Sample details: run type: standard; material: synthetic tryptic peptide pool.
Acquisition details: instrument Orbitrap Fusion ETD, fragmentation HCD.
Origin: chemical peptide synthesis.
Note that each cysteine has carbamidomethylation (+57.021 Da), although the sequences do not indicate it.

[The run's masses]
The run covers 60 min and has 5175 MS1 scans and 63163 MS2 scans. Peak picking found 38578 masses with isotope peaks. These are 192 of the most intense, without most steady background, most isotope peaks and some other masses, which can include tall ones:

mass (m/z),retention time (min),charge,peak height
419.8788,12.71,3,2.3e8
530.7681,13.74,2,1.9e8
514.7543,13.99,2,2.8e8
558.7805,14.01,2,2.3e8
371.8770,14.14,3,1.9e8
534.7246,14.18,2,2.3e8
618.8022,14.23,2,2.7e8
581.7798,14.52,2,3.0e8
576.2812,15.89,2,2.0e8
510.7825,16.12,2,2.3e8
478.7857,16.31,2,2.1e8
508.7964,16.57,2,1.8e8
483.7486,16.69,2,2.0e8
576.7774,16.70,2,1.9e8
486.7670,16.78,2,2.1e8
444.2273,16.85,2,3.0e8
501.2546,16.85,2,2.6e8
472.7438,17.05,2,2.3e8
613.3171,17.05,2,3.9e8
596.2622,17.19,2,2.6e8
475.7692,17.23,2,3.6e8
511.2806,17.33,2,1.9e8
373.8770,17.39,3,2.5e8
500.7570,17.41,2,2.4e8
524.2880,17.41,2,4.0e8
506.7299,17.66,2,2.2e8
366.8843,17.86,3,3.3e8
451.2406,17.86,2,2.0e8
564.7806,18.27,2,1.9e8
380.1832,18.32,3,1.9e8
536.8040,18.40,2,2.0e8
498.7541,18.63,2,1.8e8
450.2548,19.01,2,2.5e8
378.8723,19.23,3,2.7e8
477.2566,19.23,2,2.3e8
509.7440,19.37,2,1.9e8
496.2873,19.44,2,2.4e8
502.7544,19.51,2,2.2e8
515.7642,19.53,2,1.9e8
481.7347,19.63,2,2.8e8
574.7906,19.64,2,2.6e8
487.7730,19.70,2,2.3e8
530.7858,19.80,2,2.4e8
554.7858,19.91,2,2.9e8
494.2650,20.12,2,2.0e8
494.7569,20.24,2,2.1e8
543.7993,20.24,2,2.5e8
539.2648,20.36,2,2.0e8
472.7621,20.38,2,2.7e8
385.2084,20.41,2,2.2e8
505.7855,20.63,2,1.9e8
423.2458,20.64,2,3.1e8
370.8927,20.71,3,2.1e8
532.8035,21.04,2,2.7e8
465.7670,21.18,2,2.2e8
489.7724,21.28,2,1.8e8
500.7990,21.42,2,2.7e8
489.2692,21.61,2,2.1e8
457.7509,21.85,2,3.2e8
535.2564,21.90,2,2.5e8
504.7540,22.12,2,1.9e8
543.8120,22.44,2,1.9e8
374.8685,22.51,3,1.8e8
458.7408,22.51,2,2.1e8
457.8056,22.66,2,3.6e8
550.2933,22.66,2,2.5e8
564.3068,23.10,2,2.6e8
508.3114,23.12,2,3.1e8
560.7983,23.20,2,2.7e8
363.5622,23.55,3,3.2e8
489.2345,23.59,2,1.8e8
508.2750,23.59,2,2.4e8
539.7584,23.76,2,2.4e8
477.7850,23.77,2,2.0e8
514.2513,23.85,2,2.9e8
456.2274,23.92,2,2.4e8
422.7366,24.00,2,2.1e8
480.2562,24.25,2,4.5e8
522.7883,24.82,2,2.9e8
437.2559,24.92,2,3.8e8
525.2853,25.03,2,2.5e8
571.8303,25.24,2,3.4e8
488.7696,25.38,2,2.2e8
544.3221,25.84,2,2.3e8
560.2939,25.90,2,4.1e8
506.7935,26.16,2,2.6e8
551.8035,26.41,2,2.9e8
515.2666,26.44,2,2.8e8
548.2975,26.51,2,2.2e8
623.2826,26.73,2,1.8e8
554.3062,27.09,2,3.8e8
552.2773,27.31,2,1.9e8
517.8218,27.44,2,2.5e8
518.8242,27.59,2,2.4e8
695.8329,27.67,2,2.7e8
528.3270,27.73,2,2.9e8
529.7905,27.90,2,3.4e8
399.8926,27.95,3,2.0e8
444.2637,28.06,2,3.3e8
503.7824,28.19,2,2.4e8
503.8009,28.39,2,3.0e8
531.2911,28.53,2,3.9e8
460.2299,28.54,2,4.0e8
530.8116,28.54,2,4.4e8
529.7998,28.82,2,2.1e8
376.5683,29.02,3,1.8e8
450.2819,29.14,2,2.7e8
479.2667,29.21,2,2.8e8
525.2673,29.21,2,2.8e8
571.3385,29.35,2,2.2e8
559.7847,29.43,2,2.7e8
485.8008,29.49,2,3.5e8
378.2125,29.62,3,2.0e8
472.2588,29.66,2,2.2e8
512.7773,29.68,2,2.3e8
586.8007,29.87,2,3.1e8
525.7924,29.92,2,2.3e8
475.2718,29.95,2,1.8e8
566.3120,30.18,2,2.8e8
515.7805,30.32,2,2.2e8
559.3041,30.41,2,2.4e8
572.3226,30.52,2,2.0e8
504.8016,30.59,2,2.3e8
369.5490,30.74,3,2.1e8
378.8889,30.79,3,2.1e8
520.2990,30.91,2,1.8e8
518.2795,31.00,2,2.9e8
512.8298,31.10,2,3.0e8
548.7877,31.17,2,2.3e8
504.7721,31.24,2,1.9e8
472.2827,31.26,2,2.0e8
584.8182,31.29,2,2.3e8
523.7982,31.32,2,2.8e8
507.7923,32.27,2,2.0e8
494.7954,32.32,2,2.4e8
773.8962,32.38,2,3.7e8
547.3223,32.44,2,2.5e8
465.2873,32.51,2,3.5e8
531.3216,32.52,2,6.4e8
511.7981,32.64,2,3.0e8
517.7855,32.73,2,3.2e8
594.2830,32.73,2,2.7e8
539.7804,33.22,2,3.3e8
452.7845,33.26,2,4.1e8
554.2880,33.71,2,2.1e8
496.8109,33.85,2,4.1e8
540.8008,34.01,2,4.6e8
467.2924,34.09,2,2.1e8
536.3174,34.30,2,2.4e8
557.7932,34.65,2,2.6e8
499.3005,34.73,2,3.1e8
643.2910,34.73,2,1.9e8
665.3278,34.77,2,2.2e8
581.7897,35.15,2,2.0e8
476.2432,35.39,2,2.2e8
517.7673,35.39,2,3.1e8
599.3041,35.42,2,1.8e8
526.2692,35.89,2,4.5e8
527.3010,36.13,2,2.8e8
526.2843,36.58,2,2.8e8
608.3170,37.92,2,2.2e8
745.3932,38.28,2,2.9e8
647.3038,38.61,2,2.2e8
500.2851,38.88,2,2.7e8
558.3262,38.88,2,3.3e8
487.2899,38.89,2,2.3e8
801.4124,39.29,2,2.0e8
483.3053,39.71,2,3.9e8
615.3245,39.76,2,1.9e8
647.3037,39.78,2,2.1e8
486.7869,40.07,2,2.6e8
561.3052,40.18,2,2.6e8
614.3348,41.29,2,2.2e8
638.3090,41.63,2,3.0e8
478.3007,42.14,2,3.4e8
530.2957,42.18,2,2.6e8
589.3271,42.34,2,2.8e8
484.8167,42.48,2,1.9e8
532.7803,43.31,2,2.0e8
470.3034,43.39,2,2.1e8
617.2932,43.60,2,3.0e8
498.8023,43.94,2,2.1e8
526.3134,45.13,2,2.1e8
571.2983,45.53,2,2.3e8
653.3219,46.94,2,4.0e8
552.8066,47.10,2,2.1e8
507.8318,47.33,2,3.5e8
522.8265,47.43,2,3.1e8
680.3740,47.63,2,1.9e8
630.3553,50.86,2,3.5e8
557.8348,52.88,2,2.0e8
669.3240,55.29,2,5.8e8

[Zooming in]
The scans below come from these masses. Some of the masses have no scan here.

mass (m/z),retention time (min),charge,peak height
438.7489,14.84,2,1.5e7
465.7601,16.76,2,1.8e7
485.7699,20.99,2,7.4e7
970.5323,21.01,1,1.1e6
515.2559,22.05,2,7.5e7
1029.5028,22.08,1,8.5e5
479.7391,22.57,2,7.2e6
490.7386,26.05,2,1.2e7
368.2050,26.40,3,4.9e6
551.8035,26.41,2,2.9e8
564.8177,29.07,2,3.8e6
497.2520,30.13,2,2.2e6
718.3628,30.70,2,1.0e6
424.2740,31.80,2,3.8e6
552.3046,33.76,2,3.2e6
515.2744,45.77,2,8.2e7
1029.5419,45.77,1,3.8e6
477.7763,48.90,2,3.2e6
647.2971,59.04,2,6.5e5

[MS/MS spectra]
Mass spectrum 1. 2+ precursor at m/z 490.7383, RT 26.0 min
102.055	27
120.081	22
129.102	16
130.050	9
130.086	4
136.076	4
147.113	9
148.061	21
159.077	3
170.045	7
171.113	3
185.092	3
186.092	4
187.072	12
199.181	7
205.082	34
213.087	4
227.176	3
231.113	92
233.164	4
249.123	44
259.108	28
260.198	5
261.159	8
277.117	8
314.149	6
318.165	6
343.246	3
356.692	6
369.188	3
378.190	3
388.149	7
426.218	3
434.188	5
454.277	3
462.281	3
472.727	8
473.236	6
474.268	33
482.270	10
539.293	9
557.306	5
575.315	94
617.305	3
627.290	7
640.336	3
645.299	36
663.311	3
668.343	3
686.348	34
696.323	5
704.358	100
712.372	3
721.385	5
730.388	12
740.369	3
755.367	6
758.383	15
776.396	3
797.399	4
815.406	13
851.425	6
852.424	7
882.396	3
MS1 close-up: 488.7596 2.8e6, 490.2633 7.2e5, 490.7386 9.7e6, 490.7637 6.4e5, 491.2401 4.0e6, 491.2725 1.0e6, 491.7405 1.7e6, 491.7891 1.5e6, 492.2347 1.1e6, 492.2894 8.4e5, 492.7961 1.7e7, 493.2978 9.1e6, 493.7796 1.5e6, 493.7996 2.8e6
Possible identities:
1. EFETRIGE (0.99)
Identified fragments:
ion	m/z
y1	148.06
y2	205.08
y3	318.17
y4	474.27
y5	575.32
y6	704.36
y7	851.43
y7++	426.22
b2	277.12
b5	663.31
b6	776.40
y1-H2O	130.05
y2-H2O	187.07
y5-H2O	557.31
y6-H2O	686.35
b2-H2O	259.11
b3-H2O	388.15
b5-H2O	645.30
b6-H2O	758.38
b7-H2O	815.41
a1	102.06
a2	249.12
IG internal	171.11
Imm-F	120.08

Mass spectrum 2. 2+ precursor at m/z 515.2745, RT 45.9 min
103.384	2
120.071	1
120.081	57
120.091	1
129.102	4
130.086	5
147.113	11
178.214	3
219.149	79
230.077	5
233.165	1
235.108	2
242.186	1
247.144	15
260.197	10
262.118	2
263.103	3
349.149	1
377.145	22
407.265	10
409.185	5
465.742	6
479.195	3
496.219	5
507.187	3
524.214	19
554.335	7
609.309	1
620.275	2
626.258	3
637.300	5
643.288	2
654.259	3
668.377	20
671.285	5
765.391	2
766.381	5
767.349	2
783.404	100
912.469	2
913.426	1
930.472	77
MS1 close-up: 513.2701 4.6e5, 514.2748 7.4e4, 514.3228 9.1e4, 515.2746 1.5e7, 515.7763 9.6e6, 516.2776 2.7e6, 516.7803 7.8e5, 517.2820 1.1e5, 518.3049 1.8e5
Possible identities:
1. VFDNFFIK (0.99)
Identified fragments:
ion	m/z
y1	147.11
y2	260.20
y3	407.27
y4	554.34
y5	668.38
y6	783.40
y7	930.47
y7++	465.74
b2	247.14
y1-H2O	129.10
y1-NH3	130.09
y2-H2O	242.19
y6-H2O	765.39
y6-NH3	766.38
y7-H2O	912.47
a2	219.15
DN internal	230.08
FD-CO internal	235.11
NF internal	262.12
FD internal	263.10
FDN internal	377.15
NFF internal	409.19
FDNF internal	524.21
Imm-F	120.08

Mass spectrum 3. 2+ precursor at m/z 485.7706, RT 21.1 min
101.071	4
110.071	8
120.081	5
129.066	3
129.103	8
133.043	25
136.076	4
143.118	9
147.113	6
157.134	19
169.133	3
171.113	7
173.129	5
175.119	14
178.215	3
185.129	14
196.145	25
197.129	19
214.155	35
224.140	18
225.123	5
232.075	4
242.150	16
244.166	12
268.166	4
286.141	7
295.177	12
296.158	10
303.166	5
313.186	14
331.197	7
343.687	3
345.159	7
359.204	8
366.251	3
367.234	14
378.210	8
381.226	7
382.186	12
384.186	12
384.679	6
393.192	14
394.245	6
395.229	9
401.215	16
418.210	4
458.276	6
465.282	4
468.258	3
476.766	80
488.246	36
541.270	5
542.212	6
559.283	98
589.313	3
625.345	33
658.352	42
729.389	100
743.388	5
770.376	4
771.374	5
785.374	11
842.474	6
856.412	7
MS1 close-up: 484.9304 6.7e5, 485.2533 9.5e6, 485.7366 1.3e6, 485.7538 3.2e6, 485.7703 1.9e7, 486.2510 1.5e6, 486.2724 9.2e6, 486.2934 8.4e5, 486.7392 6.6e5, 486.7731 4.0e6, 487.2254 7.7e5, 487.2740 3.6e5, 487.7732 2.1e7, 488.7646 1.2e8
Possible identities:
1. QLAVASPER (0.99)
Identified fragments:
ion	m/z
y1	175.12
y3	401.22
y4	488.25
y5	559.28
y6	658.35
y7	729.39
y8	842.47
b2	242.15
b3	313.19
y3-NH3	384.19
y5-H2O	541.27
b2-H2O	224.14
b2-NH3	225.12
b3-H2O	295.18
b3-NH3	296.16
b4-H2O	394.25
b4-NH3	395.23
b5-H2O	465.28
a1	101.07
a2	214.16
p-H2O++	476.77
AV-CO internal	143.12
LA-CO internal	157.13
AV internal	171.11
LA internal	185.13

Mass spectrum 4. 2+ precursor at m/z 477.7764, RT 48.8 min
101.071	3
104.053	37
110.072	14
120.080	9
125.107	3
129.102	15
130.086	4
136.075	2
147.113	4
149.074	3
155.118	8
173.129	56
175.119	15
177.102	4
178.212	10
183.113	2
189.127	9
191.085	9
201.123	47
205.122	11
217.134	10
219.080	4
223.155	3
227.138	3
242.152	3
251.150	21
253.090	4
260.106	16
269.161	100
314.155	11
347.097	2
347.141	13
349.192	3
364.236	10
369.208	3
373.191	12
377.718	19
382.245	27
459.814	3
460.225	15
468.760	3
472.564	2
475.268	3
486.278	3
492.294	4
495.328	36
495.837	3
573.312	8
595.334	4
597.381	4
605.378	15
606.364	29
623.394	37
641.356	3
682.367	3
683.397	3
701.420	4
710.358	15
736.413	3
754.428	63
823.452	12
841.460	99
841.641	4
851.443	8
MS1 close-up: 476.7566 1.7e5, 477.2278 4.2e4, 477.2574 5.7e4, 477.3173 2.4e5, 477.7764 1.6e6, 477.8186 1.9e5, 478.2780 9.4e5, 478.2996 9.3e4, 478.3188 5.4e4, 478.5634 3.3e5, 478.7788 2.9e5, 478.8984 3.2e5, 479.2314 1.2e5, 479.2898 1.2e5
Possible identities:
1. LSMQILHL (0.99)
Identified fragments:
ion	m/z
y2	269.16
y3	382.25
y4	495.33
y5	623.39
y6	754.43
y6++	377.72
y7	841.46
b2	201.12
b4	460.23
b5	573.31
b7	823.45
y2-H2O	251.15
y3-H2O	364.24
y5-NH3	606.36
y6-NH3++	369.21
b2-H2O	183.11
b3-H2O	314.16
a2	173.13
SM-CO internal	191.09
SM internal	219.08
QI internal	242.15
MQ internal	260.11
SMQ internal	347.14
MQI internal	373.19
MQIL internal	486.28
QILH internal	492.29
Imm-Q	101.07
Imm-M	104.05
Imm-H	110.07

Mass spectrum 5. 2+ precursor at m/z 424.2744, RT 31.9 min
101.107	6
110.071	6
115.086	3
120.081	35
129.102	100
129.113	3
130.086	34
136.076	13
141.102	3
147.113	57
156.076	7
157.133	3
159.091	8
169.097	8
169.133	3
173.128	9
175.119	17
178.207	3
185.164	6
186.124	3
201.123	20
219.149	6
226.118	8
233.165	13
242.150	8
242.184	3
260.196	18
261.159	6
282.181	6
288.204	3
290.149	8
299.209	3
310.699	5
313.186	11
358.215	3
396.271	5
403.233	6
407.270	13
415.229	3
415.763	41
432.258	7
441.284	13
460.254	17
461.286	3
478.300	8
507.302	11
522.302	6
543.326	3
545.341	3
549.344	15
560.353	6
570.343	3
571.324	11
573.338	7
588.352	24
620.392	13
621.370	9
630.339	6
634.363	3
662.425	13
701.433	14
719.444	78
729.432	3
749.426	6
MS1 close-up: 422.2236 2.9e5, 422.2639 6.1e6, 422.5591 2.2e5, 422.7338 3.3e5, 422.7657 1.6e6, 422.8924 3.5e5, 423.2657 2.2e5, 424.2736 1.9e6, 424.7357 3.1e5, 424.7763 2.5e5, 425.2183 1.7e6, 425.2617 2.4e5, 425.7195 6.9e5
Possible identities:
1. KGLAAFLK (0.99)
Identified fragments:
ion	m/z
y1	147.11
y2	260.20
y3	407.27
y4	478.30
y5	549.34
y6	662.43
y7	719.44
b2	186.12
b3	299.21
b5	441.28
b6	588.35
b7	701.43
y1-H2O	129.10
y1-NH3	130.09
y2-H2O	242.18
y4-NH3	461.29
b2-NH3	169.10
b3-NH3	282.18
b6-H2O	570.34
b6-NH3	571.32
a1	101.11
a6	560.35
p-NH3++	415.76
FL-CO internal	233.17
GLA internal	242.15
FL internal	261.16
AAF internal	290.15
GLAA internal	313.19
LAAF internal	403.23
Imm-F	120.08

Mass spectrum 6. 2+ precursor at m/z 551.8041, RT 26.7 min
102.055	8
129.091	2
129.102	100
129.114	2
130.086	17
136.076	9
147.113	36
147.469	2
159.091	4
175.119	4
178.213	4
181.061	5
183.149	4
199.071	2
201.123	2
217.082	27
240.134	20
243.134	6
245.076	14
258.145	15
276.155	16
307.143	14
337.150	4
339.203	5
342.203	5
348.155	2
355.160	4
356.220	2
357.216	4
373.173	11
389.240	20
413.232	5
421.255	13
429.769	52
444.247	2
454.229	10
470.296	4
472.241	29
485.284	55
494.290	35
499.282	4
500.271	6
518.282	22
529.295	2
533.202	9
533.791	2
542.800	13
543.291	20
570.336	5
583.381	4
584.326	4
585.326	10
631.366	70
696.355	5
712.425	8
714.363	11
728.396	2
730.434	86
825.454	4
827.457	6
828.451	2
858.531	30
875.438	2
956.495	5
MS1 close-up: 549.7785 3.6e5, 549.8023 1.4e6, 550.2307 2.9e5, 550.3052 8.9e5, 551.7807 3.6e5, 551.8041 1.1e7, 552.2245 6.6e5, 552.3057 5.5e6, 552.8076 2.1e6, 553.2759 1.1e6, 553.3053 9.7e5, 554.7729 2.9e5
Possible identities:
1. DEKVLELEK (0.99)
Identified fragments:
ion	m/z
y1	147.11
y2	276.16
y3	389.24
y4	518.28
y5	631.37
y6	730.43
y7	858.53
y7++	429.77
y8++	494.29
b2	245.08
b3	373.17
b4	472.24
b5	585.33
b6	714.36
b7	827.46
b8	956.50
y1-H2O	129.10
y1-NH3	130.09
y2-H2O	258.15
y4-H2O	500.27
y6-H2O	712.43
y7-NH3++	421.26
y8-H2O++	485.28
b3-H2O	355.16
b4-H2O	454.23
b6-H2O	696.36
a2	217.08
a4	444.25
p-H2O++	542.80
p-NH3++	543.29
LE internal	243.13
EKV-H2O internal	339.20
VLE internal	342.20
LEL internal	356.22
EKV internal	357.22
EKVL internal	470.30
Imm-E	102.06
b7 13C	828.45

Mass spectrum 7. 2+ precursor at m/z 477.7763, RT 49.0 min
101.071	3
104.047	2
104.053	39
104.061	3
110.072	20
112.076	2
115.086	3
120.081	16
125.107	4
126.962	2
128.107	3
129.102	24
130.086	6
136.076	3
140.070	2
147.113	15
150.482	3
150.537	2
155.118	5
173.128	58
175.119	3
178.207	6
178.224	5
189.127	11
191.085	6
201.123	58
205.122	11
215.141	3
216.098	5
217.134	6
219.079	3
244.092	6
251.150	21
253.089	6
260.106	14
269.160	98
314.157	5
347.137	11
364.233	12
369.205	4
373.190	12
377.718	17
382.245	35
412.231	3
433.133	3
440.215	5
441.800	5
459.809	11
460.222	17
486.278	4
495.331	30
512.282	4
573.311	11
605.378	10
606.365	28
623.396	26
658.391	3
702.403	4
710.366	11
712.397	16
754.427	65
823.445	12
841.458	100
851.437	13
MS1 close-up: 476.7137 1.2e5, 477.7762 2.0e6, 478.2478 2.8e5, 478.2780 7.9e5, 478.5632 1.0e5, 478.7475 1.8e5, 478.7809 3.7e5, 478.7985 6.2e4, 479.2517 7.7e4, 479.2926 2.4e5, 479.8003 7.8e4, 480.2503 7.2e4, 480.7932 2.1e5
The same precursor as scan 4 and at about the same time. Shared peaks include that scan's b7, y2, y3, y4, y5, y6, y6++ and y7.
Possible identities:
1. LSMQILHL (0.99)
Identified fragments:
ion	m/z
y2	269.16
y3	382.25
y4	495.33
y5	623.40
y6	754.43
y6++	377.72
y7	841.46
b2	201.12
b4	460.22
b5	573.31
b7	823.45
b7++	412.23
y2-H2O	251.15
y3-H2O	364.23
y5-NH3	606.37
y6-NH3++	369.21
b3-H2O	314.16
a2	173.13
SM-CO internal	191.09
SM internal	219.08
MQ internal	260.11
SMQ internal	347.14
MQI internal	373.19
MQIL internal	486.28
Imm-Q	101.07
Imm-M	104.05
Imm-H	110.07

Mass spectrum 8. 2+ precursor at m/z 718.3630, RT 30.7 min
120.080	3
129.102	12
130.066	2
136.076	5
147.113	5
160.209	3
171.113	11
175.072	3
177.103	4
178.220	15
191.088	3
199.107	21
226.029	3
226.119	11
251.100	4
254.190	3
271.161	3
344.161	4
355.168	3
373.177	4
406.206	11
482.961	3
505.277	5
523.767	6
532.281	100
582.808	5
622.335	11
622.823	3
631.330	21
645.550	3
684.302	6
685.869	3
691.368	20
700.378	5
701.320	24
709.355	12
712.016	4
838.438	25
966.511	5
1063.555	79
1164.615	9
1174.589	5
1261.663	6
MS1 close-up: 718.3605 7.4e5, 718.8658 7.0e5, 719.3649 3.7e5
Possible identities:
1. SSPTPQFSVVGSSR (0.99)
Identified fragments:
ion	m/z
y4	406.21
y5	505.28
y7	691.37
y8	838.44
y9	966.51
y10	1063.56
y10++	532.28
y11	1164.62
y11++	582.81
y12	1261.66
y12++	631.33
b2	175.07
b4	373.18
b12	1174.59
y10-NH3++	523.77
y12-H2O++	622.34
y12-NH3++	622.82
b4-H2O	355.17
p-H2O++	709.36
PT-CO internal	171.11
PT internal	199.11
PQ internal	226.12
Imm-F	120.08

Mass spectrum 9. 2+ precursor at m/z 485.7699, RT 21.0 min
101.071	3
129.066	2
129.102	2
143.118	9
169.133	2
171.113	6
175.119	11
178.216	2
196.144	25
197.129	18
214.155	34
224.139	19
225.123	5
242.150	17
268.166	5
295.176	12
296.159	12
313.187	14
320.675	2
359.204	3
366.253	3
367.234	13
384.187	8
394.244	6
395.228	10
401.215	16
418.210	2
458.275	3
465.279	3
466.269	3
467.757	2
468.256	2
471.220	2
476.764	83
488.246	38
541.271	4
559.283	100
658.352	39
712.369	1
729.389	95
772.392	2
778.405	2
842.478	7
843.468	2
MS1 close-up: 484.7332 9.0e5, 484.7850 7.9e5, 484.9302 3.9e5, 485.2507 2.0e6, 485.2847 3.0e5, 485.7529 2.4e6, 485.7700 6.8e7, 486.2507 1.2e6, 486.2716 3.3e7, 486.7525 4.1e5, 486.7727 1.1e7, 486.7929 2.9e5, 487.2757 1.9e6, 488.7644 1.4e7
The same precursor as scan 3 and at about the same time. Shared peaks include scan 3's b3, y1, y3, y4, y5, y6, y7 and y8.
Possible identities:
1. QLAVASPER (0.99)
Identified fragments:
ion	m/z
y1	175.12
y3	401.22
y4	488.25
y5	559.28
y6	658.35
y7	729.39
y8	842.48
b2	242.15
b3	313.19
y3-NH3	384.19
y4-NH3	471.22
y5-H2O	541.27
y6-H2O++	320.68
y7-NH3	712.37
b2-H2O	224.14
b2-NH3	225.12
b3-H2O	295.18
b3-NH3	296.16
b4-H2O	394.24
b4-NH3	395.23
b5-H2O	465.28
b5-NH3	466.27
b8-H2O	778.41
a1	101.07
a2	214.16
p-H2O++	476.76
AV-CO internal	143.12
AV internal	171.11
y8 13C	843.47

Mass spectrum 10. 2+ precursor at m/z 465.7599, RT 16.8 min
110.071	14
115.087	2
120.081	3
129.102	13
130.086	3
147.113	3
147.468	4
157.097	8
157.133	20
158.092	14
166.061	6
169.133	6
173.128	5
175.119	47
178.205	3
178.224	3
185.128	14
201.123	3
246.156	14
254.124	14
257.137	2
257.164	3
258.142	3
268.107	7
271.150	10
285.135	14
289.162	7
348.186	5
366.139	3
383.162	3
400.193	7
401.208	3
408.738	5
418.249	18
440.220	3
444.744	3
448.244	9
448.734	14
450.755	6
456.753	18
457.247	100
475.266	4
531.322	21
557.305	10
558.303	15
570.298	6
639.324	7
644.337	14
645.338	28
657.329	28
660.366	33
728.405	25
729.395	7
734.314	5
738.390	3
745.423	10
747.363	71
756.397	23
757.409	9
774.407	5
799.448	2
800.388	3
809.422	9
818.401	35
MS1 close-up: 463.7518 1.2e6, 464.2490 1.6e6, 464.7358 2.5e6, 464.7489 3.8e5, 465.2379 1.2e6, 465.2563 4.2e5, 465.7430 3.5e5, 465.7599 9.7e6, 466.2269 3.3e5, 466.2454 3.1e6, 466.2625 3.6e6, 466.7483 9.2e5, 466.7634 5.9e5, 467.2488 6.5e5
Possible identities:
1. NRELGSVR (0.99)
Identified fragments:
ion	m/z
y1	175.12
y5	531.32
y6	660.37
y7++	408.74
b2	271.15
b3	400.19
b5	570.30
b6	657.33
b7	756.40
y1-NH3	158.09
y4-NH3	401.21
y7-NH3	799.45
b2-NH3	254.12
b3-NH3	383.16
b6-H2O	639.32
b7-H2O	738.39
a7	728.41
p-H2O++	456.75
p-NH3++	457.25
LGS internal	258.14
b7 13C	757.41

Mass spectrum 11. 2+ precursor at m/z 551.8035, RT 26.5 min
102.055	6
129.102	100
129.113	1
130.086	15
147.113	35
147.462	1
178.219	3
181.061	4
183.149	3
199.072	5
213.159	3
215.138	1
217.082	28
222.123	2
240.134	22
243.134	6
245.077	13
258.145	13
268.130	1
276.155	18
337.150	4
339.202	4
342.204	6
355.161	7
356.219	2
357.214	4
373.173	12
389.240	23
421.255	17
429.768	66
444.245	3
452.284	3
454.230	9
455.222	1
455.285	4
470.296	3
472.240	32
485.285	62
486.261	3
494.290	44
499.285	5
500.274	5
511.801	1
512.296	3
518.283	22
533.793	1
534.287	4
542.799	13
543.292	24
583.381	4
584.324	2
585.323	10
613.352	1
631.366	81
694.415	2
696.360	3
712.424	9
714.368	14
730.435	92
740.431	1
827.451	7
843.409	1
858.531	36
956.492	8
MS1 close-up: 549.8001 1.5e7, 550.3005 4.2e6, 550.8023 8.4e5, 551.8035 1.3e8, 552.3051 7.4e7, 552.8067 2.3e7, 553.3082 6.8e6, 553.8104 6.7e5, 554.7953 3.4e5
The same precursor as scan 6 and at about the same time. Recurring here: that scan's y2, y3, y4, y5, y6, y7, y7++ and y8++.
Possible identities:
1. DEKVLELEK (0.99)
Identified fragments:
ion	m/z
y1	147.11
y2	276.16
y3	389.24
y4	518.28
y5	631.37
y6	730.44
y7	858.53
y7++	429.77
y8++	494.29
b2	245.08
b3	373.17
b4	472.24
b5	585.32
b6	714.37
b7	827.45
b8	956.49
y1-H2O	129.10
y1-NH3	130.09
y2-H2O	258.15
y4-H2O	500.27
y5-H2O	613.35
y6-H2O	712.42
y7-NH3++	421.26
y8-H2O++	485.29
b3-H2O	355.16
b4-H2O	454.23
b6-H2O	696.36
a2	217.08
a4	444.25
p-H2O++	542.80
p-NH3++	543.29
VL internal	213.16
LE-CO internal	215.14
LE internal	243.13
EKV-H2O internal	339.20
VLE internal	342.20
LEL internal	356.22
EKV internal	357.21
VLEL internal	455.29
EKVL internal	470.30
Imm-E	102.06

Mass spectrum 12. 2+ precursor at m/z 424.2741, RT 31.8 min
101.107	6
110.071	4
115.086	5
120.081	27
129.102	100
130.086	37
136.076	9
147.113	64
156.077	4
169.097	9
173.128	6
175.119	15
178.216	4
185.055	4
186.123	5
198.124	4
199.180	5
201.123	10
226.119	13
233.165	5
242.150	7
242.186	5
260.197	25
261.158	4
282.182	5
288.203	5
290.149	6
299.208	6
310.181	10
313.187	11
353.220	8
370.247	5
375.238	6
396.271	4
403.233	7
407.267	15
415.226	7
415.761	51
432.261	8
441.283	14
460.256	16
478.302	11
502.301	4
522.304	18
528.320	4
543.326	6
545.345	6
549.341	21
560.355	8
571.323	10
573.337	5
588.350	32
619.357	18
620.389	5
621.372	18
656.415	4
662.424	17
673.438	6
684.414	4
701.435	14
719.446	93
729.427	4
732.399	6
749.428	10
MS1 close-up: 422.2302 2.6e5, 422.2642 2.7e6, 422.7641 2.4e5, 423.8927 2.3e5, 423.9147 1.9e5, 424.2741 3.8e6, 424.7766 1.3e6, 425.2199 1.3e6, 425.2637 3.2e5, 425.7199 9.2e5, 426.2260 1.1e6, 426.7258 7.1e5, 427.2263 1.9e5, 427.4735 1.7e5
The same precursor as scan 5 and at about the same time. Recurring here: scan 5's b7, y1, y2, y3, y4, y5, y6 and y7.
Possible identities:
1. KGLAAFLK (0.99)
Identified fragments:
ion	m/z
y1	147.11
y2	260.20
y3	407.27
y4	478.30
y5	549.34
y6	662.42
y7	719.45
b2	186.12
b3	299.21
b4	370.25
b5	441.28
b6	588.35
b7	701.44
y1-H2O	129.10
y1-NH3	130.09
y2-H2O	242.19
b2-NH3	169.10
b3-NH3	282.18
b4-NH3	353.22
b6-NH3	571.32
b7-NH3	684.41
a1	101.11
a6	560.36
a7	673.44
p-NH3++	415.76
FL-CO internal	233.17
GLA internal	242.15
FL internal	261.16
AAF internal	290.15
GLAA internal	313.19
LAAF internal	403.23
Imm-F	120.08

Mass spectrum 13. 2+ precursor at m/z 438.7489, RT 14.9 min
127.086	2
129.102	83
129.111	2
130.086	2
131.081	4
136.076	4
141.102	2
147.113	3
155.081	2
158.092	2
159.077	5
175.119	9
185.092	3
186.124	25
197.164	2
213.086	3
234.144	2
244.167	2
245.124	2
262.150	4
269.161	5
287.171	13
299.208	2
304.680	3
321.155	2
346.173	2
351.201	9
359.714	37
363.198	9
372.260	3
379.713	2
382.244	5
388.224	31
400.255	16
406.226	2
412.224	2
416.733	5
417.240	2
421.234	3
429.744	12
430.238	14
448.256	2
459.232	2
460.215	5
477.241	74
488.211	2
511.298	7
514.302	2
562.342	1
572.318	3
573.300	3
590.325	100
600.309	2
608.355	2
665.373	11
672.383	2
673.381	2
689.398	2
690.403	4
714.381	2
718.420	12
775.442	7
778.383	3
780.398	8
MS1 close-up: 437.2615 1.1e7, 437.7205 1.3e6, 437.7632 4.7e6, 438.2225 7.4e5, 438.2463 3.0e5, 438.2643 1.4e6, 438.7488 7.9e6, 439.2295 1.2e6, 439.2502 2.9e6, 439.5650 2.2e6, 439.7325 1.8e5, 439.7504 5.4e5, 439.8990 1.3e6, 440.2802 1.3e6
Possible identities:
1. TGKINTSR (0.99)
Identified fragments:
ion	m/z
y1	175.12
y2	262.15
y3	363.20
y4	477.24
y5	590.33
y6	718.42
y6++	359.71
y7	775.44
y7++	388.22
b2	159.08
b3	287.17
b4	400.26
b5	514.30
y1-NH3	158.09
y2-NH3	245.12
y3-NH3	346.17
y4-H2O	459.23
y4-NH3	460.22
y5-H2O	572.32
y5-NH3	573.30
y6-NH3++	351.20
y7-NH3++	379.71
b3-H2O	269.16
b4-H2O	382.24
a2	131.08
a4	372.26
p-H2O++	429.74
p-NH3++	430.24
GK internal	186.12
GKI internal	299.21
Imm-R	129.11

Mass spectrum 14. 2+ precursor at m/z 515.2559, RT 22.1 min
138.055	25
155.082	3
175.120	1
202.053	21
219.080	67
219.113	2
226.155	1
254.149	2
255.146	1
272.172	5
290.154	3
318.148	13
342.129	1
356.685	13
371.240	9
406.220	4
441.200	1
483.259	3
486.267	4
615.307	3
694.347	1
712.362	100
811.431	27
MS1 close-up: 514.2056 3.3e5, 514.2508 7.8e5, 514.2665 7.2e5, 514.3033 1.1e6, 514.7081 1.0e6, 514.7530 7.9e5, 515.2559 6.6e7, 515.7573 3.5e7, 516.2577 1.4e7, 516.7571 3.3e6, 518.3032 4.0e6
Possible identities:
1. AM(ox)VPEDVPR (0.99)
Identified fragments:
ion	m/z
y1	175.12
y2	272.17
y3	371.24
y4	486.27
y5	615.31
y6	712.36
y6++	356.69
y7	811.43
y7++	406.22
b2	219.08
b3	318.15
y2-NH3	255.15
y6-H2O	694.35
b2-CH4SO	155.08
b3-CH4SO	254.15
a3	290.15
p-CH4SO++	483.26
PED internal	342.13
VPED internal	441.20

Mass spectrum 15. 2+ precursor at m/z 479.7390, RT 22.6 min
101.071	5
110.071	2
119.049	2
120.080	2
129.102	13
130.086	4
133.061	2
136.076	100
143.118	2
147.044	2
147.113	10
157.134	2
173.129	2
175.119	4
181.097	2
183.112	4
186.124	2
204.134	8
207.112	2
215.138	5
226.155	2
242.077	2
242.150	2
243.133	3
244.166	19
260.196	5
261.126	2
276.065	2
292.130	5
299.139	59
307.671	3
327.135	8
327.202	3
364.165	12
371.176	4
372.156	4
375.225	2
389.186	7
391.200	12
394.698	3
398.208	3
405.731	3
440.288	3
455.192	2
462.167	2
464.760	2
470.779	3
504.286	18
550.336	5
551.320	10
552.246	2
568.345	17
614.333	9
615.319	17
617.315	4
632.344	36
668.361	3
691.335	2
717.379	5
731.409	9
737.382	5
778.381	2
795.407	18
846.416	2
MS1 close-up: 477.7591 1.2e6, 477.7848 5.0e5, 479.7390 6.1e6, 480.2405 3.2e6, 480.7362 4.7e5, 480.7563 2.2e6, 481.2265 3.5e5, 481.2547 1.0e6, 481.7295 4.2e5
Possible identities:
1. YYQIM(ox)PK (0.99)
Identified fragments:
ion	m/z
y1	147.11
y2	244.17
y3	391.20
y4	504.29
y5	632.34
y6	795.41
y6++	398.21
b2	327.14
b3	455.19
y1-H2O	129.10
y1-NH3	130.09
y2-H2O	226.16
y3-CH4SO	327.20
y4-CH4SO	440.29
y5-CH4SO	568.35
y5-NH3	615.32
y6-CH4SO	731.41
y6-NH3	778.38
a2	299.14
QI internal	242.15
IM(ox) internal	261.13
YQ internal	292.13
QIM(ox) internal	389.19
YQIM(ox) internal	552.25
Imm-Q	101.07
Imm-Y	136.08

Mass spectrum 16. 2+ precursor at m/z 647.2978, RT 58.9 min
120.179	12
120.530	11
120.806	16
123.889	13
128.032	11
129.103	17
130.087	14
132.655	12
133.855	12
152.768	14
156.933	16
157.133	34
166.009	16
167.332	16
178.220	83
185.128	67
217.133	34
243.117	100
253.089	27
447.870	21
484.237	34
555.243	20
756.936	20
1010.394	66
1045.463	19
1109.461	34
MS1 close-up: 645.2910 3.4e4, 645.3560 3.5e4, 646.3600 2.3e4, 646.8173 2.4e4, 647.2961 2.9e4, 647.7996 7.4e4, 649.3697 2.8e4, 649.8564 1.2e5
Possible identities: no peptide assigned

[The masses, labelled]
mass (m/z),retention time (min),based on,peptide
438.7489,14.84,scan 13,TGKINTSR
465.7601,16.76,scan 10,NRELGSVR
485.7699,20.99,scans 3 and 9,QLAVASPER
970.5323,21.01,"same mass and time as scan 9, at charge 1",QLAVASPER
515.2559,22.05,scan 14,AM(ox)VPEDVPR
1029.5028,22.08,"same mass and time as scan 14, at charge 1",AM(ox)VPEDVPR
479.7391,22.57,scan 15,YYQIM(ox)PK
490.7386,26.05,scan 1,EFETRIGE
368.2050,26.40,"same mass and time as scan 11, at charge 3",DEKVLELEK
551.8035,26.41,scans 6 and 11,DEKVLELEK
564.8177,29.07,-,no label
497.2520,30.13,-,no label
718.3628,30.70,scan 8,SSPTPQFSVVGSSR
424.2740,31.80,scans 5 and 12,KGLAAFLK
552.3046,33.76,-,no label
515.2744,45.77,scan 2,VFDNFFIK
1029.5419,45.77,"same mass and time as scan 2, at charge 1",VFDNFFIK
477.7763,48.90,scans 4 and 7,LSMQILHL
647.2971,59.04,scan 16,no label